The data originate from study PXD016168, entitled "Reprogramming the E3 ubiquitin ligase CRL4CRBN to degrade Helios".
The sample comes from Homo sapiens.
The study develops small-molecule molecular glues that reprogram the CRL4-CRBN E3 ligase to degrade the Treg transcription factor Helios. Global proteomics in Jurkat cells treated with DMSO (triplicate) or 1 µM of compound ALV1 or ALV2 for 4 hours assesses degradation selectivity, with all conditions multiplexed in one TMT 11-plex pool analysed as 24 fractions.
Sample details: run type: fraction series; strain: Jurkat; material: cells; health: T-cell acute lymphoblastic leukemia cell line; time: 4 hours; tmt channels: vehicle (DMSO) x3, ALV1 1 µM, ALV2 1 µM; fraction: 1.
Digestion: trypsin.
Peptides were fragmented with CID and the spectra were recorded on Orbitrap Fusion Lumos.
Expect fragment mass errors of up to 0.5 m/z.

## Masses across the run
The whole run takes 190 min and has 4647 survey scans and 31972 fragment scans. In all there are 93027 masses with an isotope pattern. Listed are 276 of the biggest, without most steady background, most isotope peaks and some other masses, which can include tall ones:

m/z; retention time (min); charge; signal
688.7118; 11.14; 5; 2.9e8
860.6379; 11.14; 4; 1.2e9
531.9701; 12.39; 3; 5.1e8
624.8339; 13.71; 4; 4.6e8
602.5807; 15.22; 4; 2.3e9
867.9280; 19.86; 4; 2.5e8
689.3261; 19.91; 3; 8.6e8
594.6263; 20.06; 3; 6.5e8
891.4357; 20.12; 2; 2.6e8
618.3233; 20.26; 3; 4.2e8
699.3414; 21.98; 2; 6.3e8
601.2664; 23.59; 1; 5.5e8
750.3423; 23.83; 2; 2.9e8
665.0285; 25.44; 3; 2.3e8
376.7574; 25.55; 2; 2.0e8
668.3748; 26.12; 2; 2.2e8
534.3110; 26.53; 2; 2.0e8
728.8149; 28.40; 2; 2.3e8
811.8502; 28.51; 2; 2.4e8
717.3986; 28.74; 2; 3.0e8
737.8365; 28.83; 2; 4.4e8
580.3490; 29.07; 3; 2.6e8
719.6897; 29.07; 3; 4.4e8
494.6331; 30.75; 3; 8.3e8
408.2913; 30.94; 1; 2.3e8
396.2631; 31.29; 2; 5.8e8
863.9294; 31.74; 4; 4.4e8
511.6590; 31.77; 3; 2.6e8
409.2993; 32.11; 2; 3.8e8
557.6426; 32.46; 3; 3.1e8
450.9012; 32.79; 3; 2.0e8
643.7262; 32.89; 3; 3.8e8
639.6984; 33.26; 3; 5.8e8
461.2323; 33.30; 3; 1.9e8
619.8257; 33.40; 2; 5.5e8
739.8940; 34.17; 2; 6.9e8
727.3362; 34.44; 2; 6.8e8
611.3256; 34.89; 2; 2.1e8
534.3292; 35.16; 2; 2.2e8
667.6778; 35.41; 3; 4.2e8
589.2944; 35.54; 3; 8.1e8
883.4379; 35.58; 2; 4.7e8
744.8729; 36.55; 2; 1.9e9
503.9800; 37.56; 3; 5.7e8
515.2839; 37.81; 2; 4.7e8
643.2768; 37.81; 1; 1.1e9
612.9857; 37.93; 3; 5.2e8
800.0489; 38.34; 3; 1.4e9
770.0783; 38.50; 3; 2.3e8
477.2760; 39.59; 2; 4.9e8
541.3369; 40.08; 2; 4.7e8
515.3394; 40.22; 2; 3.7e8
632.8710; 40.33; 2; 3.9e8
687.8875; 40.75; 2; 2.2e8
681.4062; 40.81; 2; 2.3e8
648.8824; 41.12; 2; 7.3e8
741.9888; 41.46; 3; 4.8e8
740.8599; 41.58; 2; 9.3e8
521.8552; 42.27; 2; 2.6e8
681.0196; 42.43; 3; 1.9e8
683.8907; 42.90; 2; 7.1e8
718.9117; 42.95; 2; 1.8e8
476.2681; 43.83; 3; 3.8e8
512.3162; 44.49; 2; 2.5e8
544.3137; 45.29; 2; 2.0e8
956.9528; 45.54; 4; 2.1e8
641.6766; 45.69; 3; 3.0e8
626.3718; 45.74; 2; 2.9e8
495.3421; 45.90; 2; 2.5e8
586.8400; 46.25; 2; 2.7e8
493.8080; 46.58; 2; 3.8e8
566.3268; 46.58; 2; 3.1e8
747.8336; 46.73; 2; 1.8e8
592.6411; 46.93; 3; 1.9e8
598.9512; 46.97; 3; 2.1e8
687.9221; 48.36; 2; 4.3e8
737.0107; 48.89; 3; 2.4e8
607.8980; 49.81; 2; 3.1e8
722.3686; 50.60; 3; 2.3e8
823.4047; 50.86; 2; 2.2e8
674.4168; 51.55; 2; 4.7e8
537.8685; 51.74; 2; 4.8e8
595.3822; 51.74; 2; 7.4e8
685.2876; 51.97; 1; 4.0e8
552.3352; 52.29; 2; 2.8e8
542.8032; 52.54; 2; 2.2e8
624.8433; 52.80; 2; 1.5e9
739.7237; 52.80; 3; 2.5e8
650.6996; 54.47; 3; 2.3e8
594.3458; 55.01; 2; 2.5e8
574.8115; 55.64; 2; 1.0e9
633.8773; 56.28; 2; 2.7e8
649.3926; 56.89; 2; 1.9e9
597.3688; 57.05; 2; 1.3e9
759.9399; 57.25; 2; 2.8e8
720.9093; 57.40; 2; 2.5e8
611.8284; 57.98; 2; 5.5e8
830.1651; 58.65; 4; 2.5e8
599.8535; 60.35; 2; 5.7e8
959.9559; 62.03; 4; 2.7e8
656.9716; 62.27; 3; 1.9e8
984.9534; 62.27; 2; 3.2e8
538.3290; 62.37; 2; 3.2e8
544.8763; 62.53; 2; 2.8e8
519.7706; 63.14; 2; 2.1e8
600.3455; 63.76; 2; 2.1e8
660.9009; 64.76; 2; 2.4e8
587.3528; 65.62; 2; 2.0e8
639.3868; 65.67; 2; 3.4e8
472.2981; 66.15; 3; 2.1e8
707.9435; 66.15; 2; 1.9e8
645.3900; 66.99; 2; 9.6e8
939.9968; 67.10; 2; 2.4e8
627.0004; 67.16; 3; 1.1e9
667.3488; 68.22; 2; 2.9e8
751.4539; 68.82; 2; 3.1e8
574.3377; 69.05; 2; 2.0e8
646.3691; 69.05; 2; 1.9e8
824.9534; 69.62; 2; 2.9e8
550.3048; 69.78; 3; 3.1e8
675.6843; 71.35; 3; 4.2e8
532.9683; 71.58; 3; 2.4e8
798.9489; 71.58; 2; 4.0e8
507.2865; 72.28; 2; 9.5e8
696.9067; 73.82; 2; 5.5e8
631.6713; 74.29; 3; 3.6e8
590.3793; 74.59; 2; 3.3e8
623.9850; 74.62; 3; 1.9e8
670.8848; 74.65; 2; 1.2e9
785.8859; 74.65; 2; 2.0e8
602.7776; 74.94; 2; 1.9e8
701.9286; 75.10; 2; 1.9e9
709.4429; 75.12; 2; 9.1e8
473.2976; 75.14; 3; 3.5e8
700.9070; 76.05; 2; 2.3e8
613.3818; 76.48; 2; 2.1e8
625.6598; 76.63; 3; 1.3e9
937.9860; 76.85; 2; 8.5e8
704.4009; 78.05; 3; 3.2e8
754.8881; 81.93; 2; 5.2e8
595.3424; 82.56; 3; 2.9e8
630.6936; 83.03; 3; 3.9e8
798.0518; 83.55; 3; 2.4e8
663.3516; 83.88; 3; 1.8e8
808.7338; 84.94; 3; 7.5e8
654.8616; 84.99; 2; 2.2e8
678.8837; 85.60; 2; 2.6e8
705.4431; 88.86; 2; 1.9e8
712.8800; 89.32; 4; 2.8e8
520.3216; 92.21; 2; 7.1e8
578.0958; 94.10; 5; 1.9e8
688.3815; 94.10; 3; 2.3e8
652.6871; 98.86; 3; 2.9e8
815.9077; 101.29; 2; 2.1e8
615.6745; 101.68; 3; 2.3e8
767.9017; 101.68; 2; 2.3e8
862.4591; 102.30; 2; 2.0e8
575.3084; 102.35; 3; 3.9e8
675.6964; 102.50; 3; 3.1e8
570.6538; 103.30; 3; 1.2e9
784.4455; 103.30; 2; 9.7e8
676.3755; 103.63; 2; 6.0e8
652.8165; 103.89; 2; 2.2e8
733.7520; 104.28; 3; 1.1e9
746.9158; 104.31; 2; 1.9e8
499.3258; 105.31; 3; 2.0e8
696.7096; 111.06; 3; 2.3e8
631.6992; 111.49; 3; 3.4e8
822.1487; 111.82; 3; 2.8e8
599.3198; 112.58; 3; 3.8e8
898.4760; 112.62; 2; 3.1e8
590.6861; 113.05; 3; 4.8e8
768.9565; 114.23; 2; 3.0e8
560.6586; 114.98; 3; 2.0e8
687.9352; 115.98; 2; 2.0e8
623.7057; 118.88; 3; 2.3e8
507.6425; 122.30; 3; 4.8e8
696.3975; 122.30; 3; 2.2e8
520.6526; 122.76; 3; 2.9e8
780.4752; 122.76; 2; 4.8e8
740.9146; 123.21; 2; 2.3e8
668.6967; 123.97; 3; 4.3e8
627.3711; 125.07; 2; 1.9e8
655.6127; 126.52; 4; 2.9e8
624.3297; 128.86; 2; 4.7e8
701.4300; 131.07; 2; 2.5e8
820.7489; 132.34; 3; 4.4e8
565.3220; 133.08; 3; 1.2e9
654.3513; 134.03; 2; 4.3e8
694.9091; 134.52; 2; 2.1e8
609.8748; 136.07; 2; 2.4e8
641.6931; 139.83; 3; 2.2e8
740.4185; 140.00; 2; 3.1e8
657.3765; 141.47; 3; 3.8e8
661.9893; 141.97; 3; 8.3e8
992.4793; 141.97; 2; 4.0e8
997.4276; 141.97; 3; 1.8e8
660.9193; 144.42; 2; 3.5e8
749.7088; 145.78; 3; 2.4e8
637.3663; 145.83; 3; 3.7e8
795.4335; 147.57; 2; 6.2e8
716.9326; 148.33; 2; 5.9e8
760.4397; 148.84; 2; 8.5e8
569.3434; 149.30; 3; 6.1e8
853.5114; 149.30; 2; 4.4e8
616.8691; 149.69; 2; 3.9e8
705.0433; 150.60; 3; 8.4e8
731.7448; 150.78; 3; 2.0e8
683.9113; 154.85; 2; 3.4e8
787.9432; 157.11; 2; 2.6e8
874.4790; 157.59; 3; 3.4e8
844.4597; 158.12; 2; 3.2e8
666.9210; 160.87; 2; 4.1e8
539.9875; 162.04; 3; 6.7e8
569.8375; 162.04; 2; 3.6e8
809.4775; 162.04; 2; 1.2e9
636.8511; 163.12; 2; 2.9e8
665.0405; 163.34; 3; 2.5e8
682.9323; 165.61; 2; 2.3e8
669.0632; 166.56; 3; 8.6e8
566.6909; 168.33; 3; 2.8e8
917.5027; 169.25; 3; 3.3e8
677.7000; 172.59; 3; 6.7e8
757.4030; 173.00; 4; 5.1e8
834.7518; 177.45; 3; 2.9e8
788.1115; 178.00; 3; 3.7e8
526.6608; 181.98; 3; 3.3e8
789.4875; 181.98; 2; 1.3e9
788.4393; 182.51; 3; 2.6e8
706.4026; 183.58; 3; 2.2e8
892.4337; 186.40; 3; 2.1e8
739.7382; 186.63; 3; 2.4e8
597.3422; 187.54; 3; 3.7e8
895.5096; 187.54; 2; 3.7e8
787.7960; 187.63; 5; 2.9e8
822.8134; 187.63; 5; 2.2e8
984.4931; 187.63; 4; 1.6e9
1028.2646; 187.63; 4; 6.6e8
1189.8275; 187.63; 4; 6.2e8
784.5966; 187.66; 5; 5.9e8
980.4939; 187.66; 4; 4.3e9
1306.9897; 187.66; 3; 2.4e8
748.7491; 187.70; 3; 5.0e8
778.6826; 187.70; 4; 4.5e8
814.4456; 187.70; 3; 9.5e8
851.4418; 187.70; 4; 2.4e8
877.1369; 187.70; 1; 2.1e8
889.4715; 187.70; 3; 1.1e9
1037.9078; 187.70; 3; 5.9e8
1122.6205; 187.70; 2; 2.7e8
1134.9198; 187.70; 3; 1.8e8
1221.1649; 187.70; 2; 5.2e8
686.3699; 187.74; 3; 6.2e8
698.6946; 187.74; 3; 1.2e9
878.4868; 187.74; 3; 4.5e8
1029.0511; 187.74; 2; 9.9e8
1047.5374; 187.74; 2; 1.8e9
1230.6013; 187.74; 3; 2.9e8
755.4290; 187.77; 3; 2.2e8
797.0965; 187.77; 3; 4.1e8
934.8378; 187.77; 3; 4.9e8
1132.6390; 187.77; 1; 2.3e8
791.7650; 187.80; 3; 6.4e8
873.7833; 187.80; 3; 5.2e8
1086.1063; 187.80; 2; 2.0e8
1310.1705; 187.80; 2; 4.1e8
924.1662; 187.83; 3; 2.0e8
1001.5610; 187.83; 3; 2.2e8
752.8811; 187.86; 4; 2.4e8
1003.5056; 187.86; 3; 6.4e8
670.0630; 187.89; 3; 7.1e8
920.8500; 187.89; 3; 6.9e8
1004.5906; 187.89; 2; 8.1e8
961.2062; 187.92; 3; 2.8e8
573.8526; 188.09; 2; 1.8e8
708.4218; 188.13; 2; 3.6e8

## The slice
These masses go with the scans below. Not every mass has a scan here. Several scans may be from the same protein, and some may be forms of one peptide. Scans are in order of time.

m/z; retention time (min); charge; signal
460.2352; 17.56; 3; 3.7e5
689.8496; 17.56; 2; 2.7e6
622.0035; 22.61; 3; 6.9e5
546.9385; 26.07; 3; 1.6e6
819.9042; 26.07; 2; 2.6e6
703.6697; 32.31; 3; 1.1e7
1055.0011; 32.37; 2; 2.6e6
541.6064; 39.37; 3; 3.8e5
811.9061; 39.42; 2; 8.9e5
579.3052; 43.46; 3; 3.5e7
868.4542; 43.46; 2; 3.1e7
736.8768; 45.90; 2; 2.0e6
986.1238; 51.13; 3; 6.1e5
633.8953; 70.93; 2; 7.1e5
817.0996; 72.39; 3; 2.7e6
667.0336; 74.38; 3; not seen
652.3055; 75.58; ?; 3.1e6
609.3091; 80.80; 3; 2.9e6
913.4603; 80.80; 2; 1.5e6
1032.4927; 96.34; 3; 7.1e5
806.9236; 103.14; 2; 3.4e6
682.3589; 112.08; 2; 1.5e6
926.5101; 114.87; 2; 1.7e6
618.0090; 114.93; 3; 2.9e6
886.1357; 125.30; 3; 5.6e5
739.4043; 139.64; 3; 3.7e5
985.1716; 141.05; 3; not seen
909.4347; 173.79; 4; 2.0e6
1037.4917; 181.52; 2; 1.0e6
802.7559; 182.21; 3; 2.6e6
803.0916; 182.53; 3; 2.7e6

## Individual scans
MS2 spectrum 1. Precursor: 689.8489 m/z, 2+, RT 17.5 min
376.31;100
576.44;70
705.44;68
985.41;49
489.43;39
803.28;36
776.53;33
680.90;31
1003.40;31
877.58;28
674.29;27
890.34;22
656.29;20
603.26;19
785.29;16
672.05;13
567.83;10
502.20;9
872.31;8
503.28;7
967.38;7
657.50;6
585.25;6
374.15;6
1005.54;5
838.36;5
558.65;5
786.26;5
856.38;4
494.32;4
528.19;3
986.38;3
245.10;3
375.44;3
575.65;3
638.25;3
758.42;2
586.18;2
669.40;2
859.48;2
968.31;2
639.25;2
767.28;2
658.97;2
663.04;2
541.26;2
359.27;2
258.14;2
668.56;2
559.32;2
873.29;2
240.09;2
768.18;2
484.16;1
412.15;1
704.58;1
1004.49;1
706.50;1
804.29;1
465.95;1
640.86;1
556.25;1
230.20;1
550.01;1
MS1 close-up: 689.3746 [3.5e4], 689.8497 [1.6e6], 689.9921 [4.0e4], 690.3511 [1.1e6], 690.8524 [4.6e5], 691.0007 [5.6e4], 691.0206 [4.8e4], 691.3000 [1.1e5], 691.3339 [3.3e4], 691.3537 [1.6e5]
Possible identities:
1. DEEQTAESIK(tmt) 99%
Protein: DNA replication licensing factor MCM6 (MCM6, Q14566)
Ion assignments: 376.31 y1 | 576.44 y3 | 705.44 y4 | 985.41 b9-H2O | 489.43 y2 | 803.28 b7 | 776.53 y5 | 680.90 parent-H2O++ | 1003.40 b9 | 877.58 y6 | 674.29 b6 | 890.34 b8 | 656.29 b6-H2O | 603.26 b5 | 785.29 b7-H2O | 567.83 y8++ | 502.20 b4 | 872.31 b8-H2O | 585.25 b5-H2O | 374.15 b3 | 1005.54 y7 | 494.32 y7-H2O++ | 245.10 b2 | 758.42 y5-H2O | 859.48 y6-H2O | 1004.49 b9 iso1 | 706.50 y4 iso1 | 804.29 b7 iso1

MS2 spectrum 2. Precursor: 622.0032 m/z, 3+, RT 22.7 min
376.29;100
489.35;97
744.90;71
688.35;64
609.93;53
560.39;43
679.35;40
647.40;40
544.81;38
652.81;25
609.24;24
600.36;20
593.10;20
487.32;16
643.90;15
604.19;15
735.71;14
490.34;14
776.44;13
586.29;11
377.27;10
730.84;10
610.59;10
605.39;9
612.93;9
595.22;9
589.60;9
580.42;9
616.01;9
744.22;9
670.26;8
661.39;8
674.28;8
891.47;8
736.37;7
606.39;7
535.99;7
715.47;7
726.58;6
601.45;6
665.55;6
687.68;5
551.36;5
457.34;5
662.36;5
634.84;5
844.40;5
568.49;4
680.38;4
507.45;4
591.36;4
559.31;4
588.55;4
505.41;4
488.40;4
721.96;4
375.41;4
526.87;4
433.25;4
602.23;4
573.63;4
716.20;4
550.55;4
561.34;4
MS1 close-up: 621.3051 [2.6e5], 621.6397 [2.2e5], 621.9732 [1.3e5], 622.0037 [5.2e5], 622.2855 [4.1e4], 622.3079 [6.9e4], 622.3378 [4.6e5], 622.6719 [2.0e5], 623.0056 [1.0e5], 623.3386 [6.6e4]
Possible identities:
1. K(tmt)VEEEEDESALK(tmt) 80%
2. (tmt)-KVEEEEDESALK(tmt) 15%
Same sequence; the site is what is uncertain.
Protein: DNA replication licensing factor MCM6 (MCM6, Q14566)
Ion assignments for the leading candidate: 376.29 y1 | 489.35 y2 | 744.90 b11++ | 688.35 b10++ | 560.39 y3 | 679.35 b10-H2O++ | 647.40 y4 | 544.81 b7++ | 652.81 b9++ | 609.24 b8++ | 600.36 b8-H2O++ | 487.32 b6++ | 643.90 b9-H2O++ | 490.34 y2 iso1 | 776.44 y5 | 586.29 b3 | 377.27 y1 iso1 | 616.01 parent-H2O+++ | 891.47 y6 | 715.47 b4 | 457.34 b2 | 844.40 b5 | 561.34 y3 iso1

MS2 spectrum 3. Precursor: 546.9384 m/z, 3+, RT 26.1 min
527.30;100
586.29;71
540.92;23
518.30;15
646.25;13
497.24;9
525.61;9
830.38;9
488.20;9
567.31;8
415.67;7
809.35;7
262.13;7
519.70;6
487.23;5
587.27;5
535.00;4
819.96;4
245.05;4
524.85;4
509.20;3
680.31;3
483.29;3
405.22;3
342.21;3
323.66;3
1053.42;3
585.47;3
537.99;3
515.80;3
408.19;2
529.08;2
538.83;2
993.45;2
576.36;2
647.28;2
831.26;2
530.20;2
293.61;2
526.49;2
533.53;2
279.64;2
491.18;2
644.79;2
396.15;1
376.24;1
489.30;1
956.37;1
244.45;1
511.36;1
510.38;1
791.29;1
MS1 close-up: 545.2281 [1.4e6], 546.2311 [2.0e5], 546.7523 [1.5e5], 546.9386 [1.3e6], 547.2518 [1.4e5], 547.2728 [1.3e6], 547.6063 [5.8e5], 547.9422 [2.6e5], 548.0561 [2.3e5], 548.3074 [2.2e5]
Possible identities:
1. (tmt)-QEVPM(ox)YTGPESR 95%
Protein: Constitutive coactivator of peroxisome proliferator-activated receptor gamma (FAM120B, Q96EK7)
Ion assignments: 527.30 y9++ | 586.29 b3 | 540.92 parent-H2O+++ | 518.30 y9-H2O++ | 646.25 y6 | 497.24 b6++ | 830.38 b5 | 488.20 y4 | 567.31 b8-H2O++ | 809.35 y7 | 262.13 y2 | 487.23 b2 | 587.27 b3 iso1 | 680.31 b10-H2O++ | 405.22 y7++ | 323.66 y6++ | 1053.42 y9 | 993.45 b6 | 647.28 y6 iso1 | 831.26 b5 iso1 | 489.30 y4 iso1 | 956.37 y8

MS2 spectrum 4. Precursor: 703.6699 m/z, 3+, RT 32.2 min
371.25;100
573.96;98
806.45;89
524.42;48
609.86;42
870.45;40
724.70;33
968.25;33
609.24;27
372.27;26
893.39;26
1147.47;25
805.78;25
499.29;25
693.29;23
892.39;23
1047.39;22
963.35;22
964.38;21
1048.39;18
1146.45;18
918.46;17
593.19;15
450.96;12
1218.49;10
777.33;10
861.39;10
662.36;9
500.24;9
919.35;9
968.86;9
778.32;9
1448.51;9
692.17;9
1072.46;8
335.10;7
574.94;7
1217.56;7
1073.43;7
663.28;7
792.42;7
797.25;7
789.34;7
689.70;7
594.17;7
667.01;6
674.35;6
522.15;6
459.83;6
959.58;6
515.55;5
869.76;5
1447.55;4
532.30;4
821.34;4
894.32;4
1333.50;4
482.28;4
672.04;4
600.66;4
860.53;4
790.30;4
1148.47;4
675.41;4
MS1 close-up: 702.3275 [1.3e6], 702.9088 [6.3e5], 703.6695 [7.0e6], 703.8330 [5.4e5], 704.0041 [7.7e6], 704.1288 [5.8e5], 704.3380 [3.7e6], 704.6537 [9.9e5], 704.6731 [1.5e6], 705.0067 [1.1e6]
Possible identities:
1. (tmt)-ASGQESEEVADDYQPVR 99%
Protein: E3 ubiquitin-protein ligase RNF168 (RNF168, Q8IYW5)
Ion assignments: 371.25 y3 | 573.96 b9++ | 524.42 b8++ | 724.70 b12++ | 968.25 b16++ | 609.24 b10++ | 372.27 y3 iso1 | 805.78 b13++ | 499.29 y4 | 892.39 y7 | 1047.39 b8 | 963.35 y8 | 1048.39 b8 iso1 | 1146.45 b9 | 918.46 b7 | 777.33 y6 | 861.39 y15++ | 662.36 y5 | 500.24 y4 iso1 | 919.35 b7 iso1 | 1217.56 b10 | 789.34 b6 | 667.01 b11++ | 674.35 a5 | 1447.55 b12 | 790.30 b6 iso1

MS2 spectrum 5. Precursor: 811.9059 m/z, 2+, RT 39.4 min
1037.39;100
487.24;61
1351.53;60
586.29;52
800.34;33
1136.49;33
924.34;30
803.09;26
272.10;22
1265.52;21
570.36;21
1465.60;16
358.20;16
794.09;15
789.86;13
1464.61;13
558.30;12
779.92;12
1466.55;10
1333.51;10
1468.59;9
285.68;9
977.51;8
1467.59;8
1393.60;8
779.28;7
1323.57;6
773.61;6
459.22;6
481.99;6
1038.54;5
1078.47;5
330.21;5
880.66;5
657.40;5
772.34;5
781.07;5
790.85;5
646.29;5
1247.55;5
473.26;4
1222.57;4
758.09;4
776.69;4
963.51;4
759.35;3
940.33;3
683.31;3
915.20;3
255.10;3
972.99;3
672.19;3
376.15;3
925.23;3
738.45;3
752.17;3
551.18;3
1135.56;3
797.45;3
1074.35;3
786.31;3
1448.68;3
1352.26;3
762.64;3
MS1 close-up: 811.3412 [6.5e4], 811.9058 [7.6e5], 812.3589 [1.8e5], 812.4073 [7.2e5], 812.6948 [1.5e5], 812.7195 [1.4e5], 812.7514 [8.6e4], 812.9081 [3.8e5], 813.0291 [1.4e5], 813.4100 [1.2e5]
Possible identities:
1. (tmt)-QEVPMYTGSEPR 99%
Protein: Constitutive coactivator of peroxisome proliferator-activated receptor gamma (FAM120B, Q96EK7)
Ion assignments: 1037.39 y9 | 487.24 b2 | 1351.53 b10 | 586.29 b3 | 1136.49 y10 | 803.09 parent-H2O++ | 272.10 y2 | 1265.52 y11 | 358.20 b1 | 558.30 a3 | 1333.51 b10-H2O | 977.51 b6 | 1323.57 a10 | 459.22 a2 | 1038.54 y9 iso1 | 1078.47 b7 | 330.21 a1 | 646.29 y6 | 1247.55 y11-H2O | 1222.57 b9 | 940.33 y8 | 683.31 b4 | 255.10 y2-NH3 | 1135.56 b8 | 797.45 b5-NH3 | 786.31 a5 | 1448.68 b11

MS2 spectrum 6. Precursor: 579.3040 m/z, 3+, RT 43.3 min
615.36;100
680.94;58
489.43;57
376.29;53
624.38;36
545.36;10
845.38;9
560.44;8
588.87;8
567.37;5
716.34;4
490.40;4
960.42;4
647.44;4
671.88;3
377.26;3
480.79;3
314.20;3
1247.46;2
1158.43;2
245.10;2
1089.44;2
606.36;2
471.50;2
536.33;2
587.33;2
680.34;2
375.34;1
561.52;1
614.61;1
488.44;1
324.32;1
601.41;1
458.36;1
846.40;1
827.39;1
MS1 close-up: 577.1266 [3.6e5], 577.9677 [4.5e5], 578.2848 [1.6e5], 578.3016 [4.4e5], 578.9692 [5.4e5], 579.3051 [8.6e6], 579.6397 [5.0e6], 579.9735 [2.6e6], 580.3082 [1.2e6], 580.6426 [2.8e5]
Possible identities:
1. (tmt)-VEEEEDESALK(tmt) 99%
Protein: DNA replication licensing factor MCM6 (MCM6, Q14566)
Ion assignments: 615.36 b9-H2O++ | 680.94 b10++ | 489.43 y2 | 376.29 y1 | 624.38 b9++ | 545.36 b7++ | 845.38 b5 | 560.44 y3 | 588.87 b8++ | 716.34 b4 | 490.40 y2 iso1 | 960.42 b6 | 647.44 y4 | 671.88 b10-H2O++ | 377.26 y1 iso1 | 480.79 b6++ | 1247.46 b9 | 1158.43 b8-H2O | 245.10 y2++ | 1089.44 b7 | 587.33 b3 | 561.52 y3 iso1 | 846.40 b5 iso1

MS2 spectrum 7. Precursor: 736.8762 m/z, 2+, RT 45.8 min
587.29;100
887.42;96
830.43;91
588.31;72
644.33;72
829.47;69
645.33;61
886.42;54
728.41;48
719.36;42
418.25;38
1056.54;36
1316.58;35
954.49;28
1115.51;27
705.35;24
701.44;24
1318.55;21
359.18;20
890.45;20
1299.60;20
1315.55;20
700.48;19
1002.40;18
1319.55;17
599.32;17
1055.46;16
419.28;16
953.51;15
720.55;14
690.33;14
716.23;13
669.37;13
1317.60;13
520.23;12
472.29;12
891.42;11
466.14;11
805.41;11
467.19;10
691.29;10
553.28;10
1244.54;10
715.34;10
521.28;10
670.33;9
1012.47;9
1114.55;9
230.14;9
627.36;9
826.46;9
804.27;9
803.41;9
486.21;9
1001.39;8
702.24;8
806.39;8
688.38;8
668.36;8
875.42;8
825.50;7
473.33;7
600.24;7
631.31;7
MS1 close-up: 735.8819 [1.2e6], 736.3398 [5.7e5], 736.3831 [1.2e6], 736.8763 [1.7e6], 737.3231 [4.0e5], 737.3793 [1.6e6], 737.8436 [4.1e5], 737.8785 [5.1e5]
Possible identities:
1. (tmt)-ELDIEPEGGER 99%
Protein: UV-stimulated scaffold protein A (UVSSA, Q2YD98)
Ion assignments: 587.29 b3 | 644.33 y6 | 829.47 b5 | 886.42 y8 | 418.25 y4 | 359.18 b1 | 700.48 b4 | 1055.46 b7 | 472.29 b2 | 1114.55 y10 | 1001.39 y9

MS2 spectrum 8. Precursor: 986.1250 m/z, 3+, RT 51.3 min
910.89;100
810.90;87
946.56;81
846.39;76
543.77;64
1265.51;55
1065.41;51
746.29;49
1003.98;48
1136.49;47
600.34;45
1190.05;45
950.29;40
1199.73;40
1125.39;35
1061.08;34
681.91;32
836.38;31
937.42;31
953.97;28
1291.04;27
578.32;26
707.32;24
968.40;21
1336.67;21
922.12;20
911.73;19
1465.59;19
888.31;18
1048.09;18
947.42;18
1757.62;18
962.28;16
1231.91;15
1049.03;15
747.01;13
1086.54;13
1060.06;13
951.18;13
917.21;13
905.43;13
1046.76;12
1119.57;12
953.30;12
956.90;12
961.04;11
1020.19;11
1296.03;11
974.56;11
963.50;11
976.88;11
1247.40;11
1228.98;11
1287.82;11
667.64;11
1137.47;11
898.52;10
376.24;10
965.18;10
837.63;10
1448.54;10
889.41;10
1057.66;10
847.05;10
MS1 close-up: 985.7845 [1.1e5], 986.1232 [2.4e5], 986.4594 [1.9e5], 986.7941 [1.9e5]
Possible identities:
1. (tmt)-VTETSSHDIYEEAEADNEESDK(tmt) 99%
Protein: MAP7 domain-containing protein 3 (MAP7D3, Q8IWC1)
Ion assignments: 910.89 b14++ | 810.90 b12++ | 946.56 b15++ | 846.39 b13++ | 543.77 b8++ | 1265.51 y9 | 1065.41 y7 | 746.29 b11++ | 1003.98 b16++ | 1136.49 y8 | 600.34 b9++ | 1190.05 b19++ | 950.29 y6 | 1199.73 y19++ | 1125.39 b18++ | 1061.08 b17++ | 681.91 b10++ | 836.38 y5 | 937.42 b15-H2O++ | 1291.04 b21++ | 578.32 y3 | 707.32 y4 | 1336.67 y10 | 1465.59 y11 | 1757.62 y13 | 1086.54 b8 | 951.18 y6 iso1 | 1137.47 y8 iso1 | 376.24 y1 | 1448.54 y11-NH3

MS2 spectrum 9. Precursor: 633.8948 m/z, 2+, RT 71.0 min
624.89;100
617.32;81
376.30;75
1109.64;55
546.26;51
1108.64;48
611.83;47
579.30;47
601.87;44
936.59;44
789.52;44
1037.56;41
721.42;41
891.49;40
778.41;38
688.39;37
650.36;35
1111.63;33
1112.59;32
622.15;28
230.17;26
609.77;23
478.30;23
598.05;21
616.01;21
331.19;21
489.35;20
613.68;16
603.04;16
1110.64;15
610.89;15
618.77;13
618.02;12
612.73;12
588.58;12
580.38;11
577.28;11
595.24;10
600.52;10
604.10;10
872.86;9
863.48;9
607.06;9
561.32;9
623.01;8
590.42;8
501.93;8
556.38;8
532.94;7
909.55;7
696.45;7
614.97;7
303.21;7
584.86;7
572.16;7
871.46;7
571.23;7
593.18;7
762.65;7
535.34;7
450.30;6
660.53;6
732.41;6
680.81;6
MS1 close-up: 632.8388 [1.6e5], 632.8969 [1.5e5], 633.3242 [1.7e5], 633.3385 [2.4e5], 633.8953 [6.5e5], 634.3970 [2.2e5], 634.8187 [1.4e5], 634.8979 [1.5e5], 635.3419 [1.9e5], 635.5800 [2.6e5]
Possible identities:
1. (tmt)-TFTAAGIK(tmt) 99%
Protein: Constitutive coactivator of peroxisome proliferator-activated receptor gamma (FAM120B, Q96EK7)
Ion assignments: 624.89 parent-H2O++ | 617.32 y4 | 376.30 y1 | 546.26 y3 | 579.30 b3 | 936.59 y7 | 789.52 y6 | 721.42 b5 | 891.49 b7 | 778.41 b6 | 688.39 y5 | 650.36 b4 | 478.30 b2 | 331.19 b1 | 489.35 y2 | 580.38 b3 iso1 | 863.48 a7 | 561.32 b3-H2O | 303.21 a1 | 450.30 a2

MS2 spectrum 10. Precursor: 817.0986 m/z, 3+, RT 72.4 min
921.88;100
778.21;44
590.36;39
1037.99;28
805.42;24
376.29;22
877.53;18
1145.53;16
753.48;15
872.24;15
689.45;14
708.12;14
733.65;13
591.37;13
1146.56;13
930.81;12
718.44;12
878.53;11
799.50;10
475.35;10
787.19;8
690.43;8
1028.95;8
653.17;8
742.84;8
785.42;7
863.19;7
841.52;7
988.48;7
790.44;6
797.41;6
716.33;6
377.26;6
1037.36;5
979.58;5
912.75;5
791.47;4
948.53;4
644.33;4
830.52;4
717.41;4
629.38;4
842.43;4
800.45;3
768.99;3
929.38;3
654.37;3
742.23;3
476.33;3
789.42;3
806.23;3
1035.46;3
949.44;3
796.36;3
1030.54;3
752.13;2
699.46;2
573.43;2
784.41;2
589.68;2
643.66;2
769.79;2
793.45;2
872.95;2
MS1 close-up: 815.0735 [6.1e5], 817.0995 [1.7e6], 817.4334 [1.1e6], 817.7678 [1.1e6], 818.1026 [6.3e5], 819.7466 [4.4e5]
Possible identities:
1. (tmt)-VNDASVNTDPATSASTVDVK(tmt) 99%
Protein: Tax1-binding protein 1 (TAX1BP1, Q86VP1)
Ion assignments: 921.88 b17-H2O++ | 778.21 b14-H2O++ | 590.36 y3 | 1037.99 b19++ | 376.29 y1 | 877.53 y6 | 1145.53 b9 | 689.45 y4 | 708.12 b12++ | 591.37 y3 iso1 | 1146.56 b9 iso1 | 930.81 b17++ | 878.53 y6 iso1 | 475.35 y2 | 787.19 b14++ | 690.43 y4 iso1 | 790.44 y5 | 797.41 b6-H2O | 716.33 b5 | 377.26 y1 iso1 | 948.53 y7 | 830.52 b15++ | 629.38 b4 | 476.33 y2 iso1 | 949.44 y7 iso1 | 1030.54 b8

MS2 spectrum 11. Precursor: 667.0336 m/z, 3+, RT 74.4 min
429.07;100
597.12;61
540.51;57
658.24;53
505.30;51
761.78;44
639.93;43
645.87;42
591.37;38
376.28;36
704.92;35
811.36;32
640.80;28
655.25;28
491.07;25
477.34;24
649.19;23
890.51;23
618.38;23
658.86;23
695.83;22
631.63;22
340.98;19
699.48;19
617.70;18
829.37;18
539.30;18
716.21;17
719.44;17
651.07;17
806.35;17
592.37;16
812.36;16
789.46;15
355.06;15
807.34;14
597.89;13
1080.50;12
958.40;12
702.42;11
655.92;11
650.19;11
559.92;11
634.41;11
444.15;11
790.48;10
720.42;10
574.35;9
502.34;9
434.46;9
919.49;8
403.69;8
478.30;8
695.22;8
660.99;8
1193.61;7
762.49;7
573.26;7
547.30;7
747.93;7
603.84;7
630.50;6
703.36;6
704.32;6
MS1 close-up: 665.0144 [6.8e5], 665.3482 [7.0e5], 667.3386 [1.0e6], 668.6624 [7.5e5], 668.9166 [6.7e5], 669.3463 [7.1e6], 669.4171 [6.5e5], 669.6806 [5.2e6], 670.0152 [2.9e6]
Possible identities:
1. (tmt)-NYVMIDDISELTK(tmt) 90%
Protein: Protein bassoon (BSN, Q9UPA5)
Ion assignments: 597.12 b8++ | 540.51 b7++ | 761.78 b11++ | 376.28 y1 | 477.34 y2 | 719.44 y4 | 806.35 y5 | 789.46 y5-NH3 | 1080.50 b7 | 702.42 y4-NH3 | 720.42 y4 iso1 | 919.49 y6 | 478.30 y2 iso1 | 660.99 parent-H2O+++ | 1193.61 b8 | 573.26 y3-NH3 | 703.36 y4-NH3 iso1

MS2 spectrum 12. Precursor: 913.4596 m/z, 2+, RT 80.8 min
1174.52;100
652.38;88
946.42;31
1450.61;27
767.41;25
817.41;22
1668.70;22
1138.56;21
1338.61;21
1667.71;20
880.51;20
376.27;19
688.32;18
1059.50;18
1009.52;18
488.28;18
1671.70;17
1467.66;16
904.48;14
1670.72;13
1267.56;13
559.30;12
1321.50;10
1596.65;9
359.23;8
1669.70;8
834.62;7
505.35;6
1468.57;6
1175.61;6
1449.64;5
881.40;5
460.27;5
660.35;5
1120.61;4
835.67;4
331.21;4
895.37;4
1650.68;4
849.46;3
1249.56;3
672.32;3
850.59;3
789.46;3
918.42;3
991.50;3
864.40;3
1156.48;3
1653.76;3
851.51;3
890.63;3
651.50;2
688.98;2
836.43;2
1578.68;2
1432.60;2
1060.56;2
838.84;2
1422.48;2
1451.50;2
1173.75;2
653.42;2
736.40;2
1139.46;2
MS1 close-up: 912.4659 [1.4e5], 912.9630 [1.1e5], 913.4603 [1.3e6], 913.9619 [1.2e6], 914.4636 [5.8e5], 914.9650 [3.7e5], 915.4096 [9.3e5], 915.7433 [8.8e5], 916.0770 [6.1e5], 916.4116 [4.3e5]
Possible identities:
1. (tmt)-EEAEEEIDFEK(tmt) 99%
Protein: Superkiller complex protein 2 (SKIC2, Q15477)
Ion assignments: 1174.52 b8 | 652.38 y3 | 946.42 b6 | 1450.61 b10 | 767.41 y4 | 817.41 b5 | 1138.56 y7 | 1338.61 y9 | 880.51 y5 | 376.27 y1 | 688.32 b4 | 1059.50 b7 | 1009.52 y6 | 488.28 b2 | 1467.66 y10 | 904.48 parent-H2O++ | 1267.56 y8 | 559.30 b3 | 1321.50 b9 | 359.23 b1 | 505.35 y2 | 1468.57 y10 iso1 | 1175.61 b8 iso1 | 1449.64 y10-H2O | 881.40 y5 iso1 | 460.27 a2 | 660.35 a4 | 1120.61 y7-H2O | 331.21 a1 | 1249.56 y8-H2O | 789.46 a5 | 918.42 a6 | 991.50 y6-H2O | 1156.48 b8-H2O | 1432.60 b10-H2O | 1060.56 b7 iso1 | 1451.50 b10 iso1 | 653.42 y3 iso1 | 1139.46 y7 iso1

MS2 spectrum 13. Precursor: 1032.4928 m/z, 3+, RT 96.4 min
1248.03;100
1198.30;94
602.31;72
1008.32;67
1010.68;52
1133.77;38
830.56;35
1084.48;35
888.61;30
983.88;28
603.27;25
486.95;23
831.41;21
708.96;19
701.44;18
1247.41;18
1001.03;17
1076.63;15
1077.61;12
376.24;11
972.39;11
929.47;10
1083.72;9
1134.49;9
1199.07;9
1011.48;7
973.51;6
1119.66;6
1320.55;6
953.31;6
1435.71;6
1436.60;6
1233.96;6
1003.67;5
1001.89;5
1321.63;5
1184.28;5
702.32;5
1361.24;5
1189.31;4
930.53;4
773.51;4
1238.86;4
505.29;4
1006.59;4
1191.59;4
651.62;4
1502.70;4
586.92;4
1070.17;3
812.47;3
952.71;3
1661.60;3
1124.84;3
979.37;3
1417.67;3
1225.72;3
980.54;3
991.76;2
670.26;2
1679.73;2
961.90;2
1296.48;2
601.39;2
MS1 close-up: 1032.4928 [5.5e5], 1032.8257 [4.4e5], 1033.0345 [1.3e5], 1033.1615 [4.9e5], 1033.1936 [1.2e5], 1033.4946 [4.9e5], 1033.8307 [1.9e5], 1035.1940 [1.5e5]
Possible identities:
1. (tmt)-RTEALGDAEEDEDDEDFVEVPEK(tmt) 99%
Protein: UV-stimulated scaffold protein A (UVSSA, Q2YD98)
Ion assignments: 1248.03 b20++ | 1198.30 b19++ | 602.31 y3 | 1010.68 b16++ | 1133.77 b18++ | 830.56 y5 | 888.61 b14++ | 603.27 y3 iso1 | 486.95 b7++ | 831.41 y5 iso1 | 708.96 b11++ | 701.44 y4 | 1076.63 y7 | 1077.61 y7 iso1 | 376.24 y1 | 972.39 b7 | 929.47 y6 | 1083.72 b17++ | 973.51 b7 iso1 | 1320.55 y9 | 1435.71 y10 | 1436.60 y10 iso1 | 1321.63 y9 iso1 | 702.32 y4 iso1 | 930.53 y6 iso1 | 773.51 b12++ | 505.29 y2 | 1191.59 y8 | 586.92 b9++ | 812.47 y5-H2O | 1417.67 y10-H2O | 670.26 b4-NH3 | 1679.73 y12

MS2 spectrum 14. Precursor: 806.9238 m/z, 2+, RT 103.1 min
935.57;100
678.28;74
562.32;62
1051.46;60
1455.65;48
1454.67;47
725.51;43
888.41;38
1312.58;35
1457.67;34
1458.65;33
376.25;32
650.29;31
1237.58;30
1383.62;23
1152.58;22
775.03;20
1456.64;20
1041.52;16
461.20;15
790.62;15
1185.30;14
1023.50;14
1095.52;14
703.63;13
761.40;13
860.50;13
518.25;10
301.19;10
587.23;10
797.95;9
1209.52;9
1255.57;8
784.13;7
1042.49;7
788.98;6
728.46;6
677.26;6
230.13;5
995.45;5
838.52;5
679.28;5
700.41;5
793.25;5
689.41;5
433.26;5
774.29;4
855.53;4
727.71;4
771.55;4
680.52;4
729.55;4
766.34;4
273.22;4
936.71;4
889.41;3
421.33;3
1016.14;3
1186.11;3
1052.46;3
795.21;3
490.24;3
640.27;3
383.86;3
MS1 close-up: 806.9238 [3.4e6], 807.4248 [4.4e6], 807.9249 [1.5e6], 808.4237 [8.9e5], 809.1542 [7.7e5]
Possible identities:
1. (tmt)-AC(cam)GC(cam)PLYWK(tmt) 99%
Protein: Serine/threonine-protein phosphatase 2A regulatory subunit B'' subunit beta (PPP2R3B, Q9Y5P8)
Ion assignments: 935.57 y5 | 678.28 b4 | 562.32 y2 | 1051.46 b7 | 725.51 y3 | 888.41 b6 | 1312.58 y8 | 376.25 y1 | 1237.58 b8 | 1152.58 y7 | 461.20 b2 | 1023.50 a7 | 1095.52 y6 | 860.50 a6 | 518.25 b3 | 301.19 b1 | 797.95 parent-H2O++ | 1209.52 a8 | 838.52 y4 | 679.28 b4 iso1 | 433.26 a2 | 273.22 a1 | 936.71 y5 iso1 | 889.41 b6 iso1 | 1052.46 b7 iso1 | 490.24 a3

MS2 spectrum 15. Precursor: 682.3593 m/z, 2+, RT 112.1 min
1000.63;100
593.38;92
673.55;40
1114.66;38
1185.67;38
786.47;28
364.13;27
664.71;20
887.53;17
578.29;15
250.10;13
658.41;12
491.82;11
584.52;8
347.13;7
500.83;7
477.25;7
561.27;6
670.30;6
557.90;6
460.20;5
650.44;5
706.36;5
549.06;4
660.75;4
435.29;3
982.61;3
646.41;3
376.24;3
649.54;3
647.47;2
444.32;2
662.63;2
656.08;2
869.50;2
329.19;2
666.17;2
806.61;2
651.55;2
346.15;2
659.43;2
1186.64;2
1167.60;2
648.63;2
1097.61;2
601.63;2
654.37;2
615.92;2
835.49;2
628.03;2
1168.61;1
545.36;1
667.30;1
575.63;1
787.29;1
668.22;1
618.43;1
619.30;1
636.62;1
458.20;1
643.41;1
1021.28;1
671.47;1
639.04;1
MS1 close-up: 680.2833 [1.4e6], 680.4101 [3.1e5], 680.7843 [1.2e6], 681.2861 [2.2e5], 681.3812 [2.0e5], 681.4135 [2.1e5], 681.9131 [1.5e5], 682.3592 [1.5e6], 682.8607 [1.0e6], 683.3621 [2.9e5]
Possible identities:
1. (tmt)-LDSLQTLNAC(cam) 99%
Protein: MMS19 nucleotide excision repair protein homolog (MMS19, Q96T76)
Ion assignments: 1000.63 b7 | 673.55 parent-H2O++ | 1114.66 b8 | 1185.67 b9 | 786.47 b5 | 364.13 y3 | 887.53 b6 | 578.29 y5 | 250.10 y2 | 658.41 b4 | 347.13 y3-NH3 | 477.25 y4 | 561.27 y5-NH3 | 460.20 y4-NH3 | 706.36 y6 | 982.61 b7-H2O | 869.50 b6-H2O | 659.43 b4 iso1 | 1186.64 b9 iso1 | 787.29 b5 iso1

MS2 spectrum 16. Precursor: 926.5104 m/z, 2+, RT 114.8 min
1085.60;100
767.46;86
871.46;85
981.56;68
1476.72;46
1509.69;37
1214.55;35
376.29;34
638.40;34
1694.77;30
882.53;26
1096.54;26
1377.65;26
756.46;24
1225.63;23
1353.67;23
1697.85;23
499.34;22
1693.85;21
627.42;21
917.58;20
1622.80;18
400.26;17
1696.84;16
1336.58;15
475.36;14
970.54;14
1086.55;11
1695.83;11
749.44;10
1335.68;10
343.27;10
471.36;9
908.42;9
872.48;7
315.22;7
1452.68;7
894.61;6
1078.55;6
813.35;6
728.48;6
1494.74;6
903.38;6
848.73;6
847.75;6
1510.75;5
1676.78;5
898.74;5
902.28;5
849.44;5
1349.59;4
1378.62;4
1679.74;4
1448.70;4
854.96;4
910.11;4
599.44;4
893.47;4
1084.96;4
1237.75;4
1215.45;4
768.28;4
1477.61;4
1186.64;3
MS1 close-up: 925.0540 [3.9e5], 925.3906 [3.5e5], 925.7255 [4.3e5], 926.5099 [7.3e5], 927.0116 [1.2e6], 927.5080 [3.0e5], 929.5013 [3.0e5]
Possible identities:
1. (tmt)-LGVQEDVDEYVK(tmt) 99%
Protein: Reticulocalbin-2 (RCN2, Q14257)
Ion assignments: 1085.60 b8 | 767.46 y4 | 871.46 b6 | 981.56 y6 | 1476.72 b11 | 1509.69 y11 | 1214.55 b9 | 376.29 y1 | 638.40 y3 | 882.53 y5 | 1096.54 y7 | 1377.65 b10 | 756.46 b5 | 1225.63 y8 | 1353.67 y9 | 499.34 b3 | 627.42 b4 | 917.58 parent-H2O++ | 400.26 b2 | 1336.58 y9-NH3 | 475.36 y2 | 970.54 b7 | 1086.55 b8 iso1 | 749.44 y4-H2O | 1335.68 y9-H2O | 343.27 b1 | 471.36 a3 | 872.48 b6 iso1 | 315.22 a1 | 1452.68 y10 | 1078.55 y7-H2O | 728.48 a5 | 1510.75 y11 iso1 | 1349.59 a10 | 1378.62 b10 iso1 | 1448.70 a11 | 599.44 a4 | 1215.45 b9 iso1 | 768.28 y4 iso1 | 1477.61 b11 iso1 | 1186.64 a9

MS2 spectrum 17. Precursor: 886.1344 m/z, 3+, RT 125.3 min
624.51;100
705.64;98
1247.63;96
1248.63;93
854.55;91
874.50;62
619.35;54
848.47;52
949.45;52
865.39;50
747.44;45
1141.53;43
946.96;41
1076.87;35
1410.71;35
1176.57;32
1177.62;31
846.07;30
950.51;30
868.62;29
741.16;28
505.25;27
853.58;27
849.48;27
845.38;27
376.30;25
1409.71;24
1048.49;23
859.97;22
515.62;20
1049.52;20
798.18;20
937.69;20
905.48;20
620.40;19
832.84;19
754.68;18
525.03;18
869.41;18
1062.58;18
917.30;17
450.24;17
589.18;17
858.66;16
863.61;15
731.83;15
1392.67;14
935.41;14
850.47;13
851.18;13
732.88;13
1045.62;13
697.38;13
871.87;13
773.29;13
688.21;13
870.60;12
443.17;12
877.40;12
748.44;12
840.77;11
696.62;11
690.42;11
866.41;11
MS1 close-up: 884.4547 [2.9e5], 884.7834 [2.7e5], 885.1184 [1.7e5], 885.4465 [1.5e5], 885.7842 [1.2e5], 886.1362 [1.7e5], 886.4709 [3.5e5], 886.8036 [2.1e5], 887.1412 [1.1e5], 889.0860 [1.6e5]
Possible identities:
1. (tmt)-TVEMGTSIQAPYSLTTQNEK(tmt) 99%
Protein: Centrosomal protein of 295 kDa (CEP295, Q9C0D2)
Ion assignments: 624.51 b10++ | 705.64 y10++ | 1247.63 b10 | 1248.63 b10 iso1 | 854.55 b14++ | 619.35 y3 | 848.47 y5 | 949.45 y6 | 747.44 y4 | 1141.53 b19++ | 1076.87 b18++ | 1176.57 b9 | 950.51 y6 iso1 | 741.16 y11++ | 505.25 y2 | 849.48 y5 iso1 | 845.38 b14-H2O++ | 376.30 y1 | 1409.71 y10 | 1048.49 b8 | 798.18 b13++ | 620.40 y3 iso1 | 754.68 b12++ | 1062.58 y7 | 731.83 y11-H2O++ | 1392.67 y10-NH3 | 935.41 b7 | 748.44 y4 iso1 | 690.42 b4

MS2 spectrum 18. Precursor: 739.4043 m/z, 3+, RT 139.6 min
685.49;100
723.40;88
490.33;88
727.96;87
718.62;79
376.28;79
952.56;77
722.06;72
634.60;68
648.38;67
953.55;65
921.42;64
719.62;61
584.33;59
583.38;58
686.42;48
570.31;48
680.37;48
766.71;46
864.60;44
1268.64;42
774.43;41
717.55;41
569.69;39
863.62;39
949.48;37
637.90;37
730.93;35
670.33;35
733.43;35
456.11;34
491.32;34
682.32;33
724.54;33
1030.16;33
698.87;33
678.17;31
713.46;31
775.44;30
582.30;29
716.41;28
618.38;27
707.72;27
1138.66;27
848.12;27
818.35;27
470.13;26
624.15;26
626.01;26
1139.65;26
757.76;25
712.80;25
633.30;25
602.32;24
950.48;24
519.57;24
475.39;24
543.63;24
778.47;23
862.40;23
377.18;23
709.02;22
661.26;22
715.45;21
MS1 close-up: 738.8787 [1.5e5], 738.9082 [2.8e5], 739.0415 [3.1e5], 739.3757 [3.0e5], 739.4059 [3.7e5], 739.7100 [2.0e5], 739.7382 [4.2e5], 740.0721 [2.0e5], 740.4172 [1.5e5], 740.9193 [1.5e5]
Possible identities:
1. (tmt)-IIQTPGLWESEN(deam)QNK(tmt) 55%
2. (tmt)-IIQTPGLWESENQN(deam)K(tmt) 35%
3. (tmt)-IIQTPGLWESENQ(deam)NK(tmt) 10%
Same sequence; the site is what is uncertain.
Protein: Ras-related protein Rab-18 (RAB18, Q9NP72)
Ion assignments for the leading candidate: 685.49 b4 | 490.33 y2 | 376.28 y1 | 952.56 b7 | 634.60 b9++ | 921.42 b14++ | 584.33 b3 | 686.42 b4 iso1 | 570.31 b8++ | 766.71 y11++ | 949.48 y6 | 733.43 y4 | 491.32 y2 iso1 | 678.17 b10++ | 716.41 y4-NH3 | 618.38 y3 | 1138.66 b8 | 633.30 y8++ | 950.48 y6 iso1 | 475.39 y6++ | 862.40 y5 | 377.18 y1 iso1 | 709.02 y10-H2O++ | 715.45 y4-H2O

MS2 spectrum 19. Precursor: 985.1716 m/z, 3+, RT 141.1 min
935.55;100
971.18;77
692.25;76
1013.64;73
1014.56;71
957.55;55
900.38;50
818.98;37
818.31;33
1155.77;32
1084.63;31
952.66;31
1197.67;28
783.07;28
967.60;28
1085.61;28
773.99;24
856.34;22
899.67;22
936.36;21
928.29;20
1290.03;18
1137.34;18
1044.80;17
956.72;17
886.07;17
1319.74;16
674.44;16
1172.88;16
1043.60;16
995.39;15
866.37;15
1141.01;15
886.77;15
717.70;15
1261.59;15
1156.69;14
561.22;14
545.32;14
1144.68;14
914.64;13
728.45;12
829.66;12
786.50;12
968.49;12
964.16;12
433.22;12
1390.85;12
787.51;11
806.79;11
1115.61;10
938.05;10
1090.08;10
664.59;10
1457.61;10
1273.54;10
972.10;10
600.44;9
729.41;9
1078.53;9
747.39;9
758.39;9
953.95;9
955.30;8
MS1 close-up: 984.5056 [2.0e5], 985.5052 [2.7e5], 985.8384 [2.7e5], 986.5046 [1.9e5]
Possible identities:
1. (tmt)-DYHLQTC(cam)C(cam)GSLAYAAPELIQGK(tmt) 99%
Protein: Maternal embryonic leucine zipper kinase (MELK, Q14680)
Ion assignments: 935.55 b14++ | 971.18 b15++ | 1013.64 y7 | 900.38 b13++ | 818.31 b12++ | 1155.77 y9 | 1084.63 y8 | 783.07 b11++ | 773.99 b11-H2O++ | 1290.03 b21++ | 674.44 y4 | 1141.01 b18++ | 1261.59 b20++ | 1156.69 y9 iso1 | 561.22 y3 | 433.22 y2 | 758.39 b4

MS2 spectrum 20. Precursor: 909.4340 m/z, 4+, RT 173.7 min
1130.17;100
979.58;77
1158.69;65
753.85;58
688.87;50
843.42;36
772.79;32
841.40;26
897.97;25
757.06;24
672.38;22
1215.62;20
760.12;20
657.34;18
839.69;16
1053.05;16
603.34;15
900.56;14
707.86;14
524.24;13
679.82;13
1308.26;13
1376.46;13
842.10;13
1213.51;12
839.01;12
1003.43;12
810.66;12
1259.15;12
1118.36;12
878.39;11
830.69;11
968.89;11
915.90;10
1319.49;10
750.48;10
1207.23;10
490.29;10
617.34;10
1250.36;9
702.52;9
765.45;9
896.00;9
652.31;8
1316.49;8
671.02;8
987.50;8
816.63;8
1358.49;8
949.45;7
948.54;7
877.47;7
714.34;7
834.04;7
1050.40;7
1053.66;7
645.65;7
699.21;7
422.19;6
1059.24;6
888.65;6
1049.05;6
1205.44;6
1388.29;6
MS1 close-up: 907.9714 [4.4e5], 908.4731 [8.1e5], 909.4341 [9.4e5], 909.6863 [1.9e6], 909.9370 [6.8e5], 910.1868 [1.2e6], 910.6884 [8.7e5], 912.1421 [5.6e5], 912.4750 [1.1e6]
Possible identities:
1. (tmt)-ASGPDGEC(cam)DSNGPGFYLYDLGSTHGTFLNK(tmt) 99%
Protein: Kanadaptin (SLC4A1AP, Q9BWU0)
Ion assignments: 1130.17 y18++ | 979.58 y15++ | 1158.69 y19++ | 753.85 y18+++ | 688.87 b12++ | 843.42 b7 | 772.79 y19+++ | 841.40 y13++ | 897.97 y14++ | 1215.62 y20++ or y9-H2O | 760.12 y12++ | 657.34 b5 | 839.69 b15++ or y21+++ | 1053.05 y16++ | 603.34 y3 | 524.24 b4-H2O | 1376.46 b12 | 1003.43 b8 | 1259.15 y21++ | 1118.36 b9 | 878.39 y22+++ | 1319.49 b11 | 750.48 y4 | 490.29 y2 | 617.34 y9++ | 702.52 y11++ or y16+++ | 1316.49 y22++ | 1358.49 b12-H2O | 714.34 b6 | 422.19 b7++ | 1059.24 b18++ | 1205.44 b10

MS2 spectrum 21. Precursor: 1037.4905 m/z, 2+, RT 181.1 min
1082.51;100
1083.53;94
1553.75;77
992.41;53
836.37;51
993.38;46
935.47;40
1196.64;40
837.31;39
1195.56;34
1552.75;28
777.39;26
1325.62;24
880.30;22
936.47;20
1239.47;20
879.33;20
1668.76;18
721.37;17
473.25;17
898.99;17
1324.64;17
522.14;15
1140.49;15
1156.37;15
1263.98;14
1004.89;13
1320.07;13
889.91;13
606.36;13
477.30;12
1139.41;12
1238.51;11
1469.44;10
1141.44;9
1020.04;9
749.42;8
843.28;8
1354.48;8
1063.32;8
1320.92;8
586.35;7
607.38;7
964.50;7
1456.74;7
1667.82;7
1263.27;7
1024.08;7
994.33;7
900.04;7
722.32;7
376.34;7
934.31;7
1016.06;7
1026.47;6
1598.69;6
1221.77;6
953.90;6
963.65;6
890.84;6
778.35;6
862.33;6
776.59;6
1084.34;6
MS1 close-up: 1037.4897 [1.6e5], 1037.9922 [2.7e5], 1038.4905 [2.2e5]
Possible identities:
1. FMQDPMEIFVDDETK(tmt) 99%
Protein: Spliceosome RNA helicase DDX39B (DDX39B, Q13838)
Ion assignments: 1082.51 y7 | 992.41 b8 | 836.37 y5 | 935.47 y6 | 1195.56 y8 | 1552.75 y11 | 777.39 y11++ | 936.47 y6 iso1 | 879.33 b7 | 721.37 y4 | 1324.64 y9 | 522.14 b4 | 606.36 y3 | 477.30 y2 | 1139.41 b9 | 1238.51 b10 | 1667.82 y12 | 376.34 y1 | 862.33 b7-NH3

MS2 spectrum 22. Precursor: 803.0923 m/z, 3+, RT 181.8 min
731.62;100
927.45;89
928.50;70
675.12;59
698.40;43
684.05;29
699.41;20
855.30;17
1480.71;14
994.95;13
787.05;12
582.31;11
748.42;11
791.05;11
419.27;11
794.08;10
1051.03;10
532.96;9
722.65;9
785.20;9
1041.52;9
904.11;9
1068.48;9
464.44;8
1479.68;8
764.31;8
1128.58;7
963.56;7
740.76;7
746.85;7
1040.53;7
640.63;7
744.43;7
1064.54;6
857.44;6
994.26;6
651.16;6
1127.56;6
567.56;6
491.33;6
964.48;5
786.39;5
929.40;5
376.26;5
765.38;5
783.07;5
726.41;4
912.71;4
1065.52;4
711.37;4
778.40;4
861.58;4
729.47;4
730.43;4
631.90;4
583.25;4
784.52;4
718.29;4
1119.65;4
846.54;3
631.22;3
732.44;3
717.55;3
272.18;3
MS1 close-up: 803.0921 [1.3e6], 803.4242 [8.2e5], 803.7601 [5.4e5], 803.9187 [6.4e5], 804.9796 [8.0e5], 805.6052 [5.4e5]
Possible identities:
1. (tmt)-EEPLPPATSQSIPTFYFPR via the M+1 peak 95%
Protein: Serine/threonine-protein phosphatase 2A regulatory subunit B'' subunit beta (PPP2R3B, Q9Y5P8)
Ion assignments: 731.62 b12-H2O++ | 927.45 y7 | 675.12 b11-H2O++ | 698.40 b4 | 684.05 b11++ | 699.41 b4 iso1 | 855.30 y15++ | 994.95 b16++ | 582.31 y4 | 419.27 y3 | 532.96 b8++ | 722.65 y12++ | 904.11 b15-H2O++ | 1068.48 b17++ | 464.44 y7++ | 1479.68 b12 | 963.56 b7 | 1040.53 y8 | 1064.54 b8 | 1127.56 y9 | 964.48 b7 iso1 | 1065.52 b8 iso1 | 711.37 y5-H2O | 729.47 y5 | 583.25 y4 iso1 | 272.18 y2

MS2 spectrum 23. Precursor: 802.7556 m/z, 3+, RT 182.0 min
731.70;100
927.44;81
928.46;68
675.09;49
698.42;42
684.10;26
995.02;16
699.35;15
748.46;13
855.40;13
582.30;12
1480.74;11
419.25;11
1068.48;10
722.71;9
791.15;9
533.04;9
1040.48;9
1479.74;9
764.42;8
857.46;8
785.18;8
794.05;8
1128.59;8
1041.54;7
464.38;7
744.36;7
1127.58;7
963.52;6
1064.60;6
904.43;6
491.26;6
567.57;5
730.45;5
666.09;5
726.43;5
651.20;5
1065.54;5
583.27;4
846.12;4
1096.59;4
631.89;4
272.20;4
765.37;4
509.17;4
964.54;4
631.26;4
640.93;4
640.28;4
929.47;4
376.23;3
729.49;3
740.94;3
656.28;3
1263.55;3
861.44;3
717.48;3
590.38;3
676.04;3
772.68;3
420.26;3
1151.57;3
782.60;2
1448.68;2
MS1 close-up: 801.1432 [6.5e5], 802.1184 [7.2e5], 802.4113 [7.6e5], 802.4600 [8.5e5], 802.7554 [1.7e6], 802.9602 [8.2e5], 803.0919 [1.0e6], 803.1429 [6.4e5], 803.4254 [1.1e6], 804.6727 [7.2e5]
Possible identities:
1. (tmt)-EEPLPPATSQSIPTFYFPR 99%
Protein: Serine/threonine-protein phosphatase 2A regulatory subunit B'' subunit beta (PPP2R3B, Q9Y5P8)
Ion assignments: 731.70 b12-H2O++ | 927.44 y7 | 675.09 b11-H2O++ | 698.42 b4 | 684.10 b11++ | 699.35 b4 iso1 | 855.40 y15++ | 582.30 y4 | 419.25 y3 | 1068.48 b17++ | 722.71 y12++ | 533.04 b8++ | 1040.48 y8 | 1479.74 b12 | 464.38 y7++ | 1127.58 y9 | 963.52 b7 | 1064.60 b8 | 1065.54 b8 iso1 | 583.27 y4 iso1 | 272.20 y2 | 964.54 b7 iso1 | 640.28 b10++ | 729.49 y5 | 420.26 y3 iso1 | 1151.57 b9

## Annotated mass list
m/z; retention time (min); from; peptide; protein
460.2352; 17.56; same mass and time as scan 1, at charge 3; DEEQTAESIK(tmt); MCM6
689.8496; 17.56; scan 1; DEEQTAESIK(tmt); MCM6
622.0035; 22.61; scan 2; K(tmt)VEEEEDESALK(tmt) (site uncertain); MCM6
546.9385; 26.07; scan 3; (tmt)-QEVPM(ox)YTGPESR; FAM120B
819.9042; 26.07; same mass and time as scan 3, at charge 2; (tmt)-QEVPM(ox)YTGPESR; FAM120B
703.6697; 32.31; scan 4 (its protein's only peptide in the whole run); (tmt)-ASGQESEEVADDYQPVR; RNF168 (rests on one peptide)
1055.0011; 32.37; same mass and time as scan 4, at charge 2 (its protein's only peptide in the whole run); (tmt)-ASGQESEEVADDYQPVR; RNF168 (rests on one peptide)
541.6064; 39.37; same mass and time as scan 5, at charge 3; (tmt)-QEVPMYTGSEPR; FAM120B
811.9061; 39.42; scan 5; (tmt)-QEVPMYTGSEPR; FAM120B
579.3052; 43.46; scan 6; (tmt)-VEEEEDESALK(tmt); MCM6
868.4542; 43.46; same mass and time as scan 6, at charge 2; (tmt)-VEEEEDESALK(tmt); MCM6
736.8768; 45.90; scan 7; (tmt)-ELDIEPEGGER; UVSSA
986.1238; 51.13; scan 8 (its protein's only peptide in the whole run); (tmt)-VTETSSHDIYEEAEADNEESDK(tmt); MAP7D3 (rests on one peptide)
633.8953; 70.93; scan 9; (tmt)-TFTAAGIK(tmt); FAM120B
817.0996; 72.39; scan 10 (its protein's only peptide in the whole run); (tmt)-VNDASVNTDPATSASTVDVK(tmt); TAX1BP1 (rests on one peptide)
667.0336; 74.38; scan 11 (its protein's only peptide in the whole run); (tmt)-NYVMIDDISELTK(tmt); BSN (rests on one peptide)
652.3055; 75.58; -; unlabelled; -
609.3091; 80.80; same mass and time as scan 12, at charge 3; (tmt)-EEAEEEIDFEK(tmt); SKIC2
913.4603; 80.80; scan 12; (tmt)-EEAEEEIDFEK(tmt); SKIC2
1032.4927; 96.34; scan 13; (tmt)-RTEALGDAEEDEDDEDFVEVPEK(tmt); UVSSA
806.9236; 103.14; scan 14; (tmt)-AC(cam)GC(cam)PLYWK(tmt); PPP2R3B
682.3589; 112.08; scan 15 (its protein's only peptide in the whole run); (tmt)-LDSLQTLNAC(cam); MMS19 (rests on one peptide)
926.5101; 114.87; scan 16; (tmt)-LGVQEDVDEYVK(tmt); RCN2
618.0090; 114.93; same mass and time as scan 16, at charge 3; (tmt)-LGVQEDVDEYVK(tmt); RCN2
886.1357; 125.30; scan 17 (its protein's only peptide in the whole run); (tmt)-TVEMGTSIQAPYSLTTQNEK(tmt); CEP295 (rests on one peptide)
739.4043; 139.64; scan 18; (tmt)-IIQTPGLWESEN(deam)QNK(tmt) (site uncertain); RAB18
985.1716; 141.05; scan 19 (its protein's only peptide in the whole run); (tmt)-DYHLQTC(cam)C(cam)GSLAYAAPELIQGK(tmt); MELK (rests on one peptide)
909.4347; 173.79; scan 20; (tmt)-ASGPDGEC(cam)DSNGPGFYLYDLGSTHGTFLNK(tmt); SLC4A1AP
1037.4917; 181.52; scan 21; FMQDPMEIFVDDETK(tmt); DDX39B
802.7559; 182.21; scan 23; (tmt)-EEPLPPATSQSIPTFYFPR; PPP2R3B
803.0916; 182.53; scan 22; (tmt)-EEPLPPATSQSIPTFYFPR via the M+1 peak; PPP2R3B

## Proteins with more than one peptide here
- Scans 1, 2 and 6: 3 peptides of DNA replication licensing factor MCM6 (MCM6, Q14566). These scans cover residues 317-326 and 733-744 of its 821 residues.
- Scans 3, 5 and 9: 3 peptides of Constitutive coactivator of peroxisome proliferator-activated receptor gamma (FAM120B, Q96EK7). These scans cover residues 77-84 and 447-470 of its 910 residues.
- Scans 7 and 13: 2 peptides of UV-stimulated scaffold protein A (UVSSA, Q2YD98). These scans cover residues 380-390 and 392-414 of its 709 residues.
- Scans 14, 22 and 23: 2 peptides of Serine/threonine-protein phosphatase 2A regulatory subunit B'' subunit beta (PPP2R3B, Q9Y5P8). These scans cover residues 114-132 and 171-179 of its 575 residues.